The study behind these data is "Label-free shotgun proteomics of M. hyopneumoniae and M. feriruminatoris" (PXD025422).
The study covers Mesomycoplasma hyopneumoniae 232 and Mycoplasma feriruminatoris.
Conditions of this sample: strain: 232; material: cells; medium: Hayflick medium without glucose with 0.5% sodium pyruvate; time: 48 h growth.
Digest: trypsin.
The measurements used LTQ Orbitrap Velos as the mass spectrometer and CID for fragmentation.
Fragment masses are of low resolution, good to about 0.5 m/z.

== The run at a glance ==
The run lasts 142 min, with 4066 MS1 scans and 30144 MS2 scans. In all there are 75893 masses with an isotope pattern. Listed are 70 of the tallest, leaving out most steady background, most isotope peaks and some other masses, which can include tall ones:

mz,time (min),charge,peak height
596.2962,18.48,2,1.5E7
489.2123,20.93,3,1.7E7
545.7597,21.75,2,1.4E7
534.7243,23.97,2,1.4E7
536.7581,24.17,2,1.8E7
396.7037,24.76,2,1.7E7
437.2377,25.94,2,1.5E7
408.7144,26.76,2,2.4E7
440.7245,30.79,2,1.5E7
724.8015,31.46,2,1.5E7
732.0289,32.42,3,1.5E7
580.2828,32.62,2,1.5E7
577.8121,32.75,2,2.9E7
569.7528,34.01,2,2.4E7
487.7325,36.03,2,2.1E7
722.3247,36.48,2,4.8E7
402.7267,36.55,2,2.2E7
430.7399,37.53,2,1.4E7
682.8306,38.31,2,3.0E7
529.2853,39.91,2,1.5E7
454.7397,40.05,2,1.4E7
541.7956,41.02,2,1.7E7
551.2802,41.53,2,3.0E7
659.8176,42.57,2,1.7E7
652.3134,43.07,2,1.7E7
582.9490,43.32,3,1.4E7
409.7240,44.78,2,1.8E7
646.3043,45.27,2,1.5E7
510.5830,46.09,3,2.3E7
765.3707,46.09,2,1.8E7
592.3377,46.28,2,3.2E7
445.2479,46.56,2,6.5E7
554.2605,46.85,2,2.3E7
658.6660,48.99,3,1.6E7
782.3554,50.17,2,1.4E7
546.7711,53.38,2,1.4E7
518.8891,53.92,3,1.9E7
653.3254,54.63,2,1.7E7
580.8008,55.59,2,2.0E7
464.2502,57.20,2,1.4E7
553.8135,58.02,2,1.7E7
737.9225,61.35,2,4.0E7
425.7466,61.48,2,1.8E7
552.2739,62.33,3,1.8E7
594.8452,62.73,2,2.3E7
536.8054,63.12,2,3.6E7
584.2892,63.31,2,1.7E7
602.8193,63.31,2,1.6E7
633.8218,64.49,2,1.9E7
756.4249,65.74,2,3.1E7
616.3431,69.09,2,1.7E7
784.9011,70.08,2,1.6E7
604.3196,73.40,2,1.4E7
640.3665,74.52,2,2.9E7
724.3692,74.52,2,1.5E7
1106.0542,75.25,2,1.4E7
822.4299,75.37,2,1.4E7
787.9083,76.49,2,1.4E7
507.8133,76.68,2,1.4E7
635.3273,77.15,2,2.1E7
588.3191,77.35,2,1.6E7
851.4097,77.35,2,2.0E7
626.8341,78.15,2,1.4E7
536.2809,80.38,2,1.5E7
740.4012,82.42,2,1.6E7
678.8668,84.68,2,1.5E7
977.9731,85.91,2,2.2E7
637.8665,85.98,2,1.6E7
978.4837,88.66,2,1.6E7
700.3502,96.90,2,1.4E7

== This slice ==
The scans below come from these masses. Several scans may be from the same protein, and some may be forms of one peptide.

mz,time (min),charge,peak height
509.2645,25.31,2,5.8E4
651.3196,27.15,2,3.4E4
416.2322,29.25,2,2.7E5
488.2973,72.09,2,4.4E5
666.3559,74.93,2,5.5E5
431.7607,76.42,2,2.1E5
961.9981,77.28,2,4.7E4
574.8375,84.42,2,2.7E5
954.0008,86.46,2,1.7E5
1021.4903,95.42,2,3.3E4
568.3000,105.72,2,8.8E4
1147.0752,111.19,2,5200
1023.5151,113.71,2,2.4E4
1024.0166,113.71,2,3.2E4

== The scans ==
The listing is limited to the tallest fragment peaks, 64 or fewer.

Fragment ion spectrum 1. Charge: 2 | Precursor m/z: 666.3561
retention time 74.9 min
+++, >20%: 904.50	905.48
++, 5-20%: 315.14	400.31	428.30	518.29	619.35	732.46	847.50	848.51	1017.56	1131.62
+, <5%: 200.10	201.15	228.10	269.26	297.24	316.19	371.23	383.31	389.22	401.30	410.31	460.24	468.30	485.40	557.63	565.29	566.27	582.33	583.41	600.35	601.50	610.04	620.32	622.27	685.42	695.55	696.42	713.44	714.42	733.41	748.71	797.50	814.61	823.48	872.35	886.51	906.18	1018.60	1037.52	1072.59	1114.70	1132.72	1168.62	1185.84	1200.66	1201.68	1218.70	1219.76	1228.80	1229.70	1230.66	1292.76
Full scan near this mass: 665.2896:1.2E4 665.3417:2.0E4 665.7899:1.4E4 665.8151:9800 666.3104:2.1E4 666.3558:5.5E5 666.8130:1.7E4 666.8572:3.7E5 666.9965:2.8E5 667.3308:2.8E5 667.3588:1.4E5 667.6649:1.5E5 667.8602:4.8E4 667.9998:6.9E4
Best hit: ISNIGDITEELK (99%)
Source protein: Tyrosine--tRNA ligase (tyrS, Q601Y5, Mesomycoplasma hyopneumoniae)
Annotated peaks: y3 389.22 | y4 518.29 | y5 619.35 | y6 732.46 | y7 847.50 | y8 904.50 | y9 1017.56 | y10 1131.62 | y10²⁺ 566.27 | y11 1218.70 | y11²⁺ 610.04 | b3 315.14 | b4 428.30 | b6 600.35 | b7 713.44 | b10 1072.59 | b3-H2O 297.24 | b5-NH3 468.30 | b6-NH3 583.41 | b7-NH3 696.42 | a4 400.31 | y5 iso1 620.32 | y6 iso1 733.41 | y7 iso1 848.51 | y8 iso1 905.48 | y9 iso1 1018.60 | y10 iso1 1132.72 | y11 iso1 1219.76

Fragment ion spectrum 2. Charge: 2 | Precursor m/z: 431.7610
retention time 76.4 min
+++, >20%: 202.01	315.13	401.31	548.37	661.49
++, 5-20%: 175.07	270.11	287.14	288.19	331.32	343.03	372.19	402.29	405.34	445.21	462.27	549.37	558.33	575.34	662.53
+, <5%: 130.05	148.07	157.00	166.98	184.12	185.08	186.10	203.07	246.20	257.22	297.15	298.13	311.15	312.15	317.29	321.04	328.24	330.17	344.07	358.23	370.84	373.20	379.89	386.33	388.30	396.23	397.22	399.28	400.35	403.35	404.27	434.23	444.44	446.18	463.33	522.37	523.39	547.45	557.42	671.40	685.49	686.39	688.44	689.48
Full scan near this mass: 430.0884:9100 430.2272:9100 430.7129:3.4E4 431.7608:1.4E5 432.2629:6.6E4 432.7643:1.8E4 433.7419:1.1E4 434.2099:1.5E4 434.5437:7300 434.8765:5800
Best hit: SNLFLLR (99%)
Source protein: Tyrosine--tRNA ligase (tyrS, Q601Y5, Mesomycoplasma hyopneumoniae)
Annotated peaks: y1 175.07 | y2 288.19 | y3 401.31 | y4 548.37 | y5 661.49 | y5²⁺ 331.32 | y6²⁺ 388.30 | b2 202.01 | b3 315.13 | b4 462.27 | b5 575.34 | b6 688.44 | b2-NH3 185.08 | b3-H2O 297.15 | b4-NH3 445.21 | b5-NH3 558.33 | b6-NH3 671.40 | a3 287.14 | y3 iso1 402.29 | b4-NH3 iso1 446.18 | b4 iso1 463.33 | y4 iso1 549.37 | y5 iso1 662.53 | b6 iso1 689.48

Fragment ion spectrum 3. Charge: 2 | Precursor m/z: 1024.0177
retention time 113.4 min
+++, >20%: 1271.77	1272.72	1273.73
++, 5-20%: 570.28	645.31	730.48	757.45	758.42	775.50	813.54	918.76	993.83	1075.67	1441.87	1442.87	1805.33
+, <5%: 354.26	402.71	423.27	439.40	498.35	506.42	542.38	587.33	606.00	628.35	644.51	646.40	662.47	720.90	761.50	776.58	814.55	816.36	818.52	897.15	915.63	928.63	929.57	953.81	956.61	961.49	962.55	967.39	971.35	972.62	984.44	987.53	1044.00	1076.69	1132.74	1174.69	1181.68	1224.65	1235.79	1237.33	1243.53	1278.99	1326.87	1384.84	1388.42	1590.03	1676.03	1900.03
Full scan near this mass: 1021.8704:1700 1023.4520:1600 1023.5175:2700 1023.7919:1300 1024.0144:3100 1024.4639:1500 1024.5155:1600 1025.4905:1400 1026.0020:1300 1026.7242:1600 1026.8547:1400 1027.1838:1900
Best hit: QLESFGLPVFDNFEIYK with an M+1 precursor (99%)
Source protein: Tyrosine--tRNA ligase (tyrS, Q601Y5, Mesomycoplasma hyopneumoniae)
Annotated peaks: y3 423.27 | y6 813.54 | y7 928.63 | y8 1075.67 | y9 1174.69 | y10 1271.77 | y11 1384.84 | y12 1441.87 | y14 1676.03 | b6 662.47 | b7 775.50 | b3-NH3 354.26 | b5-H2O 587.33 | b6-H2O 644.51 | b6-NH3 645.31 | b7-H2O 757.45 | b9-H2O 953.81 | b6-NH3 iso1 646.40 | b7 iso1 776.58 | y6 iso1 814.55 | y7 iso1 929.57 | y8 iso1 1076.69 | y10 iso1 1272.72 | y12 iso1 1442.87

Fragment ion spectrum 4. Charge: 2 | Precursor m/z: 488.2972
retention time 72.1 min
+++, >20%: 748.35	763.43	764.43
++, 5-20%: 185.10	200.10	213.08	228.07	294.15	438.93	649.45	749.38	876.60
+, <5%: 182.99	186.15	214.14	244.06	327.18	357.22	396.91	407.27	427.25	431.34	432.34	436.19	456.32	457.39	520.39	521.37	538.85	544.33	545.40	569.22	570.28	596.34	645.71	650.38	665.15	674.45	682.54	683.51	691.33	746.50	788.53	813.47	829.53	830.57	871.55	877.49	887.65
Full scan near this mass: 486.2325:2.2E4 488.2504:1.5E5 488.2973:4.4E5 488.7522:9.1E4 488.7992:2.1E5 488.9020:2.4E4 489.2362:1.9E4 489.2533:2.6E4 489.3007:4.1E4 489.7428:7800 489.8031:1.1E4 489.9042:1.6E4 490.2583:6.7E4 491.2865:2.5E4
Best hit: VINELIFK (99%)
Source protein: Tyrosine--tRNA ligase (tyrS, Q601Y5, Mesomycoplasma hyopneumoniae)
Annotated peaks: y2 294.15 | y3 407.27 | y4 520.39 | y5 649.45 | y6 763.43 | y7 876.60 | y7²⁺ 438.93 | b2 213.08 | b4 456.32 | b5 569.22 | b6 682.54 | a2 185.10 | y4 iso1 521.37 | b5 iso1 570.28 | y5 iso1 650.38 | b6 iso1 683.51 | y6 iso1 764.43 | y7 iso1 877.49

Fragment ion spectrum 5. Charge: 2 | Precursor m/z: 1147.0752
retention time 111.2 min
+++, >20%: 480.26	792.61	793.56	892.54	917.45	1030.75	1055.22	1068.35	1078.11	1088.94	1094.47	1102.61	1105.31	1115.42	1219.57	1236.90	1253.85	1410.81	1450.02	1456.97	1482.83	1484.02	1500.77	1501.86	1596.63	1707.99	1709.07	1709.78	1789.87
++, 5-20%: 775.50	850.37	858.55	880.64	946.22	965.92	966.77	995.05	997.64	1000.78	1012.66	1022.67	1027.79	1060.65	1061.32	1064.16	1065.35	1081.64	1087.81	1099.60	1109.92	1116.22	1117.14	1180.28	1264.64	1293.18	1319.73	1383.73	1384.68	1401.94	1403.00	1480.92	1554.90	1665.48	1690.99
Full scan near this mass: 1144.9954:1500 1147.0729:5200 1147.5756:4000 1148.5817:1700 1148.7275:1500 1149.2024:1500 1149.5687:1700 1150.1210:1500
Best hit: unknown

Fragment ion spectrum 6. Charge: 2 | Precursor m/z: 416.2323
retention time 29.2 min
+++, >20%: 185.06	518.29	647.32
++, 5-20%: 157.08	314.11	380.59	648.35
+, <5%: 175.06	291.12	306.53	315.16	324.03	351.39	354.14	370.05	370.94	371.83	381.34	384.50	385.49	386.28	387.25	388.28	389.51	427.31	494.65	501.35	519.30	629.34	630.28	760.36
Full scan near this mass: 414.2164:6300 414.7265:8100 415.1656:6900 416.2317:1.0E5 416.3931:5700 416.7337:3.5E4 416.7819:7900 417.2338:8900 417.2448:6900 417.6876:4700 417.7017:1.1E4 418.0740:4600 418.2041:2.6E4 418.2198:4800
Best hit: ALEINGSK (99%)
Source protein: Tyrosine--tRNA ligase (tyrS, Q601Y5, Mesomycoplasma hyopneumoniae)
Annotated peaks: y3 291.12 | y5 518.29 | y6 647.32 | y6²⁺ 324.03 | y7²⁺ 380.59 | b2 185.06 | b3 314.11 | y4-NH3 388.28 | y6-H2O 629.34 | a2 157.08 | y5 iso1 519.30 | y6 iso1 648.35

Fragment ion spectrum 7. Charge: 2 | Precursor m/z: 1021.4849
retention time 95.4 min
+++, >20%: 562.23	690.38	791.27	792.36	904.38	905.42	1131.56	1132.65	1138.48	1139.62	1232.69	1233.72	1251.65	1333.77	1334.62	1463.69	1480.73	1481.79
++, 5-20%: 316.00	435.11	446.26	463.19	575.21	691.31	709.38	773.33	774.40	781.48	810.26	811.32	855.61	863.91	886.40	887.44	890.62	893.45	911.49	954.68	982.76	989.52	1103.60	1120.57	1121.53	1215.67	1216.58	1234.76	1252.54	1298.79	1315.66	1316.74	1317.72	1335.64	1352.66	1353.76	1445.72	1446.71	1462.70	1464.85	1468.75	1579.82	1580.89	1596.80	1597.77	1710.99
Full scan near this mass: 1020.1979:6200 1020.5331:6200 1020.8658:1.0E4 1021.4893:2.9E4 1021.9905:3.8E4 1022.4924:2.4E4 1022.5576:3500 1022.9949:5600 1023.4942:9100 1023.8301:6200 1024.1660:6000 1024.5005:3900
Best hit: DEAFVFTTNLLTDENGQK (99%)
Source protein: Tyrosine--tRNA ligase (tyrS, Q601Y5, Mesomycoplasma hyopneumoniae)
Annotated peaks: y4 446.26 | y5 575.21 | y6 690.38 | y7 791.27 | y8 904.38 | y10 1131.56 | y11 1232.69 | y12 1333.77 | y13 1480.73 | y14 1579.82 | y15²⁺ 863.91 | b3 316.00 | b4 463.19 | b5 562.23 | b6 709.38 | b7 810.26 | b8 911.49 | b10 1138.48 | b11 1251.65 | b12 1352.66 | b14 1596.80 | b15 1710.99 | y7-H2O 773.33 | y7-NH3 774.40 | y8-H2O 886.40 | y8-NH3 887.44 | y11-NH3 1215.67 | y12-H2O 1315.66 | y13-H2O 1462.70 | y13-NH3 1463.69 | y14-H2O²⁺ 781.48 | y16-H2O²⁺ 890.62 | b8-H2O 893.45 | b10-H2O 1120.57 | b10-NH3 1121.53 | a4 435.11 | b7 iso1 811.32 | y8 iso1 905.42 | y10 iso1 1132.65 | b10 iso1 1139.62 | y11 iso1 1233.72 | b11 iso1 1252.54 | y12 iso1 1334.62 | b12 iso1 1353.76 | y13-NH3 iso1 1464.85 | y13 iso1 1481.79 | y14 iso1 1580.89 | b14 iso1 1597.77

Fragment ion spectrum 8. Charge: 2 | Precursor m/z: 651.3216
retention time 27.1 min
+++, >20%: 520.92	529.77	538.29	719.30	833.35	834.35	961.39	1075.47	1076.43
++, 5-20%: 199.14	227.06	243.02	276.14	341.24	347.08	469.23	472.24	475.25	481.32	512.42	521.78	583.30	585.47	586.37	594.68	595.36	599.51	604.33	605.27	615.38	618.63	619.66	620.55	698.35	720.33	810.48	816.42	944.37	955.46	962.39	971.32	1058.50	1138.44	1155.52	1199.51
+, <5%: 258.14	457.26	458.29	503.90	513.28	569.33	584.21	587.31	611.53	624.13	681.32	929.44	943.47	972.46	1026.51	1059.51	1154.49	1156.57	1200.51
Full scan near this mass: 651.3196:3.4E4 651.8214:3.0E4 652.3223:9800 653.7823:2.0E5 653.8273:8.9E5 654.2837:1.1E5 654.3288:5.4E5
Best hit: LLNQNDEQAEK (99%)
Source protein: Tyrosine--tRNA ligase (tyrS, Q601Y5, Mesomycoplasma hyopneumoniae)
Annotated peaks: y2 276.14 | y3 347.08 | y4 475.25 | y5 604.33 | y6 719.30 | y7 833.35 | y8 961.39 | y8²⁺ 481.32 | y9 1075.47 | y9²⁺ 538.29 | y10²⁺ 594.68 | b2 227.06 | b3 341.24 | b4 469.23 | b5 583.30 | b6 698.35 | b8 955.46 | b9 1026.51 | b10 1155.52 | y2-H2O 258.14 | y4-H2O 457.26 | y7-NH3 816.42 | y8-H2O 943.47 | y8-NH3 944.37 | y8-H2O²⁺ 472.24 | y9-NH3 1058.50 | b6-NH3 681.32 | b10-NH3 1138.44 | a2 199.14 | y5 iso1 605.27 | y6 iso1 720.33 | y7 iso1 834.35 | y8 iso1 962.39 | y9-NH3 iso1 1059.51 | y9 iso1 1076.43 | b10 iso1 1156.57

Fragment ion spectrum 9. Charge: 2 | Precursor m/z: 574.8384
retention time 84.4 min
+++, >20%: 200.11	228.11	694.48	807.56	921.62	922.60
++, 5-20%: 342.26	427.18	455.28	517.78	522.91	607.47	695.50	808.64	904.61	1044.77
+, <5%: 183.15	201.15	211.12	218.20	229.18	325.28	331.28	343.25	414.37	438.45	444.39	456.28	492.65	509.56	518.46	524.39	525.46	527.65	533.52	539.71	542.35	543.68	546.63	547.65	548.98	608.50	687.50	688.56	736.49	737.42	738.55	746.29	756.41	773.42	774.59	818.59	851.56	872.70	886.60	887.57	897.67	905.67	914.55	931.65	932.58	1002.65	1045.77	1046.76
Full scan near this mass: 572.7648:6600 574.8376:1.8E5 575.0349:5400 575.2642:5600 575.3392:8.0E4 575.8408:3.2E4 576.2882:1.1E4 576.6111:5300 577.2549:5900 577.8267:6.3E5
Best hit: NINISYLLAK (99%)
Source protein: Tyrosine--tRNA ligase (tyrS, Q601Y5, Mesomycoplasma hyopneumoniae)
Annotated peaks: y2 218.20 | y3 331.28 | y4 444.39 | y5 607.47 | y6 694.48 | y7 807.56 | y8 921.62 | y9²⁺ 517.78 | b2 228.11 | b3 342.26 | b4 455.28 | b5 542.35 | b8 931.65 | b9 1002.65 | y8-NH3 904.61 | b2-NH3 211.12 | b5-H2O 524.39 | b5-NH3 525.46 | a2 or y2-H2O 200.11 | b4 iso1 456.28 | y5 iso1 608.50 | y6 iso1 695.50 | y7 iso1 808.64 | y8-NH3 iso1 905.67 | y8 iso1 922.60

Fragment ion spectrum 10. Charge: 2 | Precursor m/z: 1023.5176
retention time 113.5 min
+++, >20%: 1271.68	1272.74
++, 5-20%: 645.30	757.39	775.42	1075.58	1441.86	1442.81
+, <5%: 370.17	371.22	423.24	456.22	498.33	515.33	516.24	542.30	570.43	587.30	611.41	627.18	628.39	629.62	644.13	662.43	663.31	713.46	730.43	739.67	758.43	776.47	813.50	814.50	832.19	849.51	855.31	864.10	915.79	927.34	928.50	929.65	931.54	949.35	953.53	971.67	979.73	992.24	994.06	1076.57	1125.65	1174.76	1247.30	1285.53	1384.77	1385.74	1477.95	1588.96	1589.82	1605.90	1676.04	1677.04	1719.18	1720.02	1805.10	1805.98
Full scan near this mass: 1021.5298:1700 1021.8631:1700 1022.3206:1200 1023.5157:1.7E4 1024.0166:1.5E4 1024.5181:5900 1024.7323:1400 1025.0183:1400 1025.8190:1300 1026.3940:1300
Best hit: QLESFGLPVFDNFEIYK (99%)
Source protein: Tyrosine--tRNA ligase (tyrS, Q601Y5, Mesomycoplasma hyopneumoniae)
Annotated peaks: y6 813.50 | y7 928.50 | y8 1075.58 | y10 1271.68 | y11 1384.77 | y12 1441.86 | y13 1588.96 | y14 1676.04 | y15 1805.10 | b7 775.42 | b5-H2O 587.30 | b6-NH3 645.30 | b7-H2O 757.39 | b9-H2O 953.53 | b7 iso1 776.47 | y6 iso1 814.50 | y7 iso1 929.65 | y8 iso1 1076.57 | y10 iso1 1272.74 | y11 iso1 1385.74 | y12 iso1 1442.81 | y13 iso1 1589.82 | y14 iso1 1677.04 | y15 iso1 1805.98

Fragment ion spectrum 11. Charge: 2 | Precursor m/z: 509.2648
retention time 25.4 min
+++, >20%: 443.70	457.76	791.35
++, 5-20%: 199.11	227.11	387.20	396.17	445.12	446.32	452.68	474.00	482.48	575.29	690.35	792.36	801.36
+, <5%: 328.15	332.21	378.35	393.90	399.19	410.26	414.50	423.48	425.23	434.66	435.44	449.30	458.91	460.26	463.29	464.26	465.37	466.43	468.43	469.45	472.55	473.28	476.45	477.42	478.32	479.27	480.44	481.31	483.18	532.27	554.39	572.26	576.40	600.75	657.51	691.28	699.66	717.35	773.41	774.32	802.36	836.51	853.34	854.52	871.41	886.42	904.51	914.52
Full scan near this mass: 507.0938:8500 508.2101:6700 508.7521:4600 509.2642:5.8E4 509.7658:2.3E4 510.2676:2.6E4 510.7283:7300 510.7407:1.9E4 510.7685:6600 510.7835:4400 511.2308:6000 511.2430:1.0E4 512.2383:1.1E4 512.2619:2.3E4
Against scan 7, this peptide measures about 1024.44 Da lighter. The peaks in common include scan 7's y5, y6, y7 and y8. Moved by the same mass: that scan's b11 to 227.11 (b2 here), b12 to 328.15 (b3 here).
Best hit: LLTDENGQK (99%)
Source protein: Tyrosine--tRNA ligase (tyrS, Q601Y5, Mesomycoplasma hyopneumoniae)
Annotated peaks: y5 575.29 | y6 690.35 | y7 791.35 | y7²⁺ 396.17 | y8 904.51 | b2 227.11 | b3 328.15 | y7-H2O 773.41 | y7-H2O²⁺ 387.20 | y8-H2O 886.42 | y8-H2O²⁺ 443.70 | a2 199.11 | y5 iso1 576.40 | y6 iso1 691.28 | y7 iso1 792.36

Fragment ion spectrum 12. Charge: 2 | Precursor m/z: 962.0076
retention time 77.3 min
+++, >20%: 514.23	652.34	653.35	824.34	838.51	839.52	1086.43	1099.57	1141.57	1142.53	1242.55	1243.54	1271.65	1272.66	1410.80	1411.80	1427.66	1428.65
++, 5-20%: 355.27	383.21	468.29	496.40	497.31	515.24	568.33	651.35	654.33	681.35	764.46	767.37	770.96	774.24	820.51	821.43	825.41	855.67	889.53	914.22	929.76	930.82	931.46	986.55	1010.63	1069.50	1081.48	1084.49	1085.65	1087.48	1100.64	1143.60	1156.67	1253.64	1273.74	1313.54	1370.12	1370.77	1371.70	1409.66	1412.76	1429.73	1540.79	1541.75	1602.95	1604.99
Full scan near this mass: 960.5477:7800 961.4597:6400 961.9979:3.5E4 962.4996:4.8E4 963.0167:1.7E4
Best hit: VLAVIGGATGM(+15.99)IGDPSFSSK (90%)
Source protein: Tyrosine--tRNA ligase (tyrS, Q601Y5, Mesomycoplasma hyopneumoniae)
Annotated peaks: y4 468.29 | y6 652.34 | y7 767.37 | y8 824.34 | y10 1084.49 | y11 1141.57 | y12 1242.55 | y13 1313.54 | y14 1370.77 | y15 1427.66 | y16 1540.79 | y16²⁺ 770.96 | y17²⁺ 820.51 | b4 383.21 | b5 496.40 | b8 681.35 | b10 839.52 | b11 986.55 | b12 1099.57 | b13 1156.67 | b14 1271.65 | b17 1602.95 | y15-H2O 1409.66 | b9-H2O 764.46 | b12-H2O 1081.48 | b14-H2O 1253.64 | a4 355.27 | y6 iso1 653.35 | y8 iso1 825.41 | y10 iso1 1085.65 | b12 iso1 1100.64 | y11 iso1 1142.53 | y12 iso1 1243.54 | b14 iso1 1272.66 | y14 iso1 1371.70 | y15 iso1 1428.65 | y16 iso1 1541.75

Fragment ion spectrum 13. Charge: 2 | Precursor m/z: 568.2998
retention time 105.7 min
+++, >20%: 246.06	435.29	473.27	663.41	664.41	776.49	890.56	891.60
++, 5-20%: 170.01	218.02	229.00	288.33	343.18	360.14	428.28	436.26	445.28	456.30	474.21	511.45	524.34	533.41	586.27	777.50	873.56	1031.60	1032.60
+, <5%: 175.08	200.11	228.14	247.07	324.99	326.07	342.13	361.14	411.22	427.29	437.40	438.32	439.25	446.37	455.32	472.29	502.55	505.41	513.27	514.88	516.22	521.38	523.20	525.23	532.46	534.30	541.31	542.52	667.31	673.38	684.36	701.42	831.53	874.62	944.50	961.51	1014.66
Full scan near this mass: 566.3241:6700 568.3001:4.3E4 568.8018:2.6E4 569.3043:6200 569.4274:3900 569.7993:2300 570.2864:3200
Best hit: NMNILDFLR (99%)
Source protein: Tyrosine--tRNA ligase (tyrS, Q601Y5, Mesomycoplasma hyopneumoniae)
Annotated peaks: y1 175.08 | y2 288.33 | y3 435.29 | y5 663.41 | y6 776.49 | y7 890.56 | y8²⁺ 511.45 | b2 246.06 | b3 360.14 | b4 473.27 | b5 586.27 | b6 701.42 | b8 961.51 | y7-NH3 873.56 | b2-H2O 228.14 | b2-NH3 229.00 | b3-H2O 342.13 | b3-NH3 343.18 | b4-H2O 455.32 | b4-NH3 456.30 | b6-NH3 684.36 | b8-NH3 944.50 | a2 218.02 | a4 445.28 | a6 673.38 | b3 iso1 361.14 | y3 iso1 436.26 | b4 iso1 474.21 | y5 iso1 664.41 | y6 iso1 777.50 | y7-NH3 iso1 874.62 | y7 iso1 891.60

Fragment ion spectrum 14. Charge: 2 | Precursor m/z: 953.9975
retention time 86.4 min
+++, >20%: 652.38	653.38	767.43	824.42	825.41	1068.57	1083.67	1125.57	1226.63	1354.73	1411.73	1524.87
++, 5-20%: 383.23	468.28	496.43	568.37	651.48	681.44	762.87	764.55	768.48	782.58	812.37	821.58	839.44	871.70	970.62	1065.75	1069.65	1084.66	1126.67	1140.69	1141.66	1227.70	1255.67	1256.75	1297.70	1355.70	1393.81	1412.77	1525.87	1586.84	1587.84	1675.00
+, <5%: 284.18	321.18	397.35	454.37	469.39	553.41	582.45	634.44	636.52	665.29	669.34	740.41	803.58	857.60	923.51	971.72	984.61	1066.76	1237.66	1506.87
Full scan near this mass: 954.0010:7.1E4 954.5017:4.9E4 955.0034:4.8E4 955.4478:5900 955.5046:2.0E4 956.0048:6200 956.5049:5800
Relative to scan 12, the neutral mass is about 16.02 Da lighter. Recurring here: that scan's b4, b5, b8, y4, y6, y7 and y8. Shifted by that mass: that scan's b11 to 970.62, b12 to 1083.67, b13 to 1140.69, b14 to 1255.67, b17 to 1586.84.
Best hit: VLAVIGGATGMIGDPSFSSK (99%)
Source protein: Tyrosine--tRNA ligase (tyrS, Q601Y5, Mesomycoplasma hyopneumoniae)
Annotated peaks: y3 321.18 | y4 468.28 | y6 652.38 | y7 767.43 | y8 824.42 | y10 1068.57 | y11 1125.57 | y12 1226.63 | y13 1297.70 | y14 1354.73 | y15 1411.73 | y16 1524.87 | y16²⁺ 762.87 | y17²⁺ 812.37 | b3 284.18 | b4 383.23 | b5 496.43 | b6 553.41 | b8 681.44 | b9 782.58 | b11 970.62 | b12 1083.67 | b13 1140.69 | b14 1255.67 | b17 1586.84 | y6-H2O 634.44 | y15-H2O 1393.81 | y16-H2O 1506.87 | y17-H2O²⁺ 803.58 | b9-H2O 764.55 | b10-H2O 821.58 | b12-H2O 1065.75 | b14-H2O 1237.66 | a7 582.45 | y6 iso1 653.38 | y7 iso1 768.48 | y8 iso1 825.41 | b11 iso1 971.72 | b12-H2O iso1 1066.76 | y10 iso1 1069.65 | b12 iso1 1084.66 | y11 iso1 1126.67 | b13 iso1 1141.66 | y12 iso1 1227.70 | b14 iso1 1256.75 | y14 iso1 1355.70 | y15 iso1 1412.77 | y16 iso1 1525.87 | b17 iso1 1587.84

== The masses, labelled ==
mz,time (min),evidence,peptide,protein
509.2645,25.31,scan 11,LLTDENGQK,tyrS
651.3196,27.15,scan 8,LLNQNDEQAEK,tyrS
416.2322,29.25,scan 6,ALEINGSK,tyrS
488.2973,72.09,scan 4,VINELIFK,tyrS
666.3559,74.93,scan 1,ISNIGDITEELK,tyrS
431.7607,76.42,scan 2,SNLFLLR,tyrS
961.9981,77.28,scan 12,VLAVIGGATGM(+15.99)IGDPSFSSK,tyrS
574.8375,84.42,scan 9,NINISYLLAK,tyrS
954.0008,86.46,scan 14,VLAVIGGATGMIGDPSFSSK,tyrS
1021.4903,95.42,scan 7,DEAFVFTTNLLTDENGQK,tyrS
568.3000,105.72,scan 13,NMNILDFLR,tyrS
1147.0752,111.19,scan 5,not assigned,-
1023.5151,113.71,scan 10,QLESFGLPVFDNFEIYK,tyrS
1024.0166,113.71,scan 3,QLESFGLPVFDNFEIYK with an M+1 precursor,tyrS

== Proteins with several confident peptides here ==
- Scans 1, 2, 3, 4, 6, 7, 8, 9, 10, 11, 12, 13 and 14: 11 peptides of Tyrosine--tRNA ligase (tyrS, Q601Y5, Mesomycoplasma hyopneumoniae). These scans cover residues 69-88, 108-133, 138-147, 211-228, 253-263, 275-282, 374-393 and 396-402 of its 414 residues.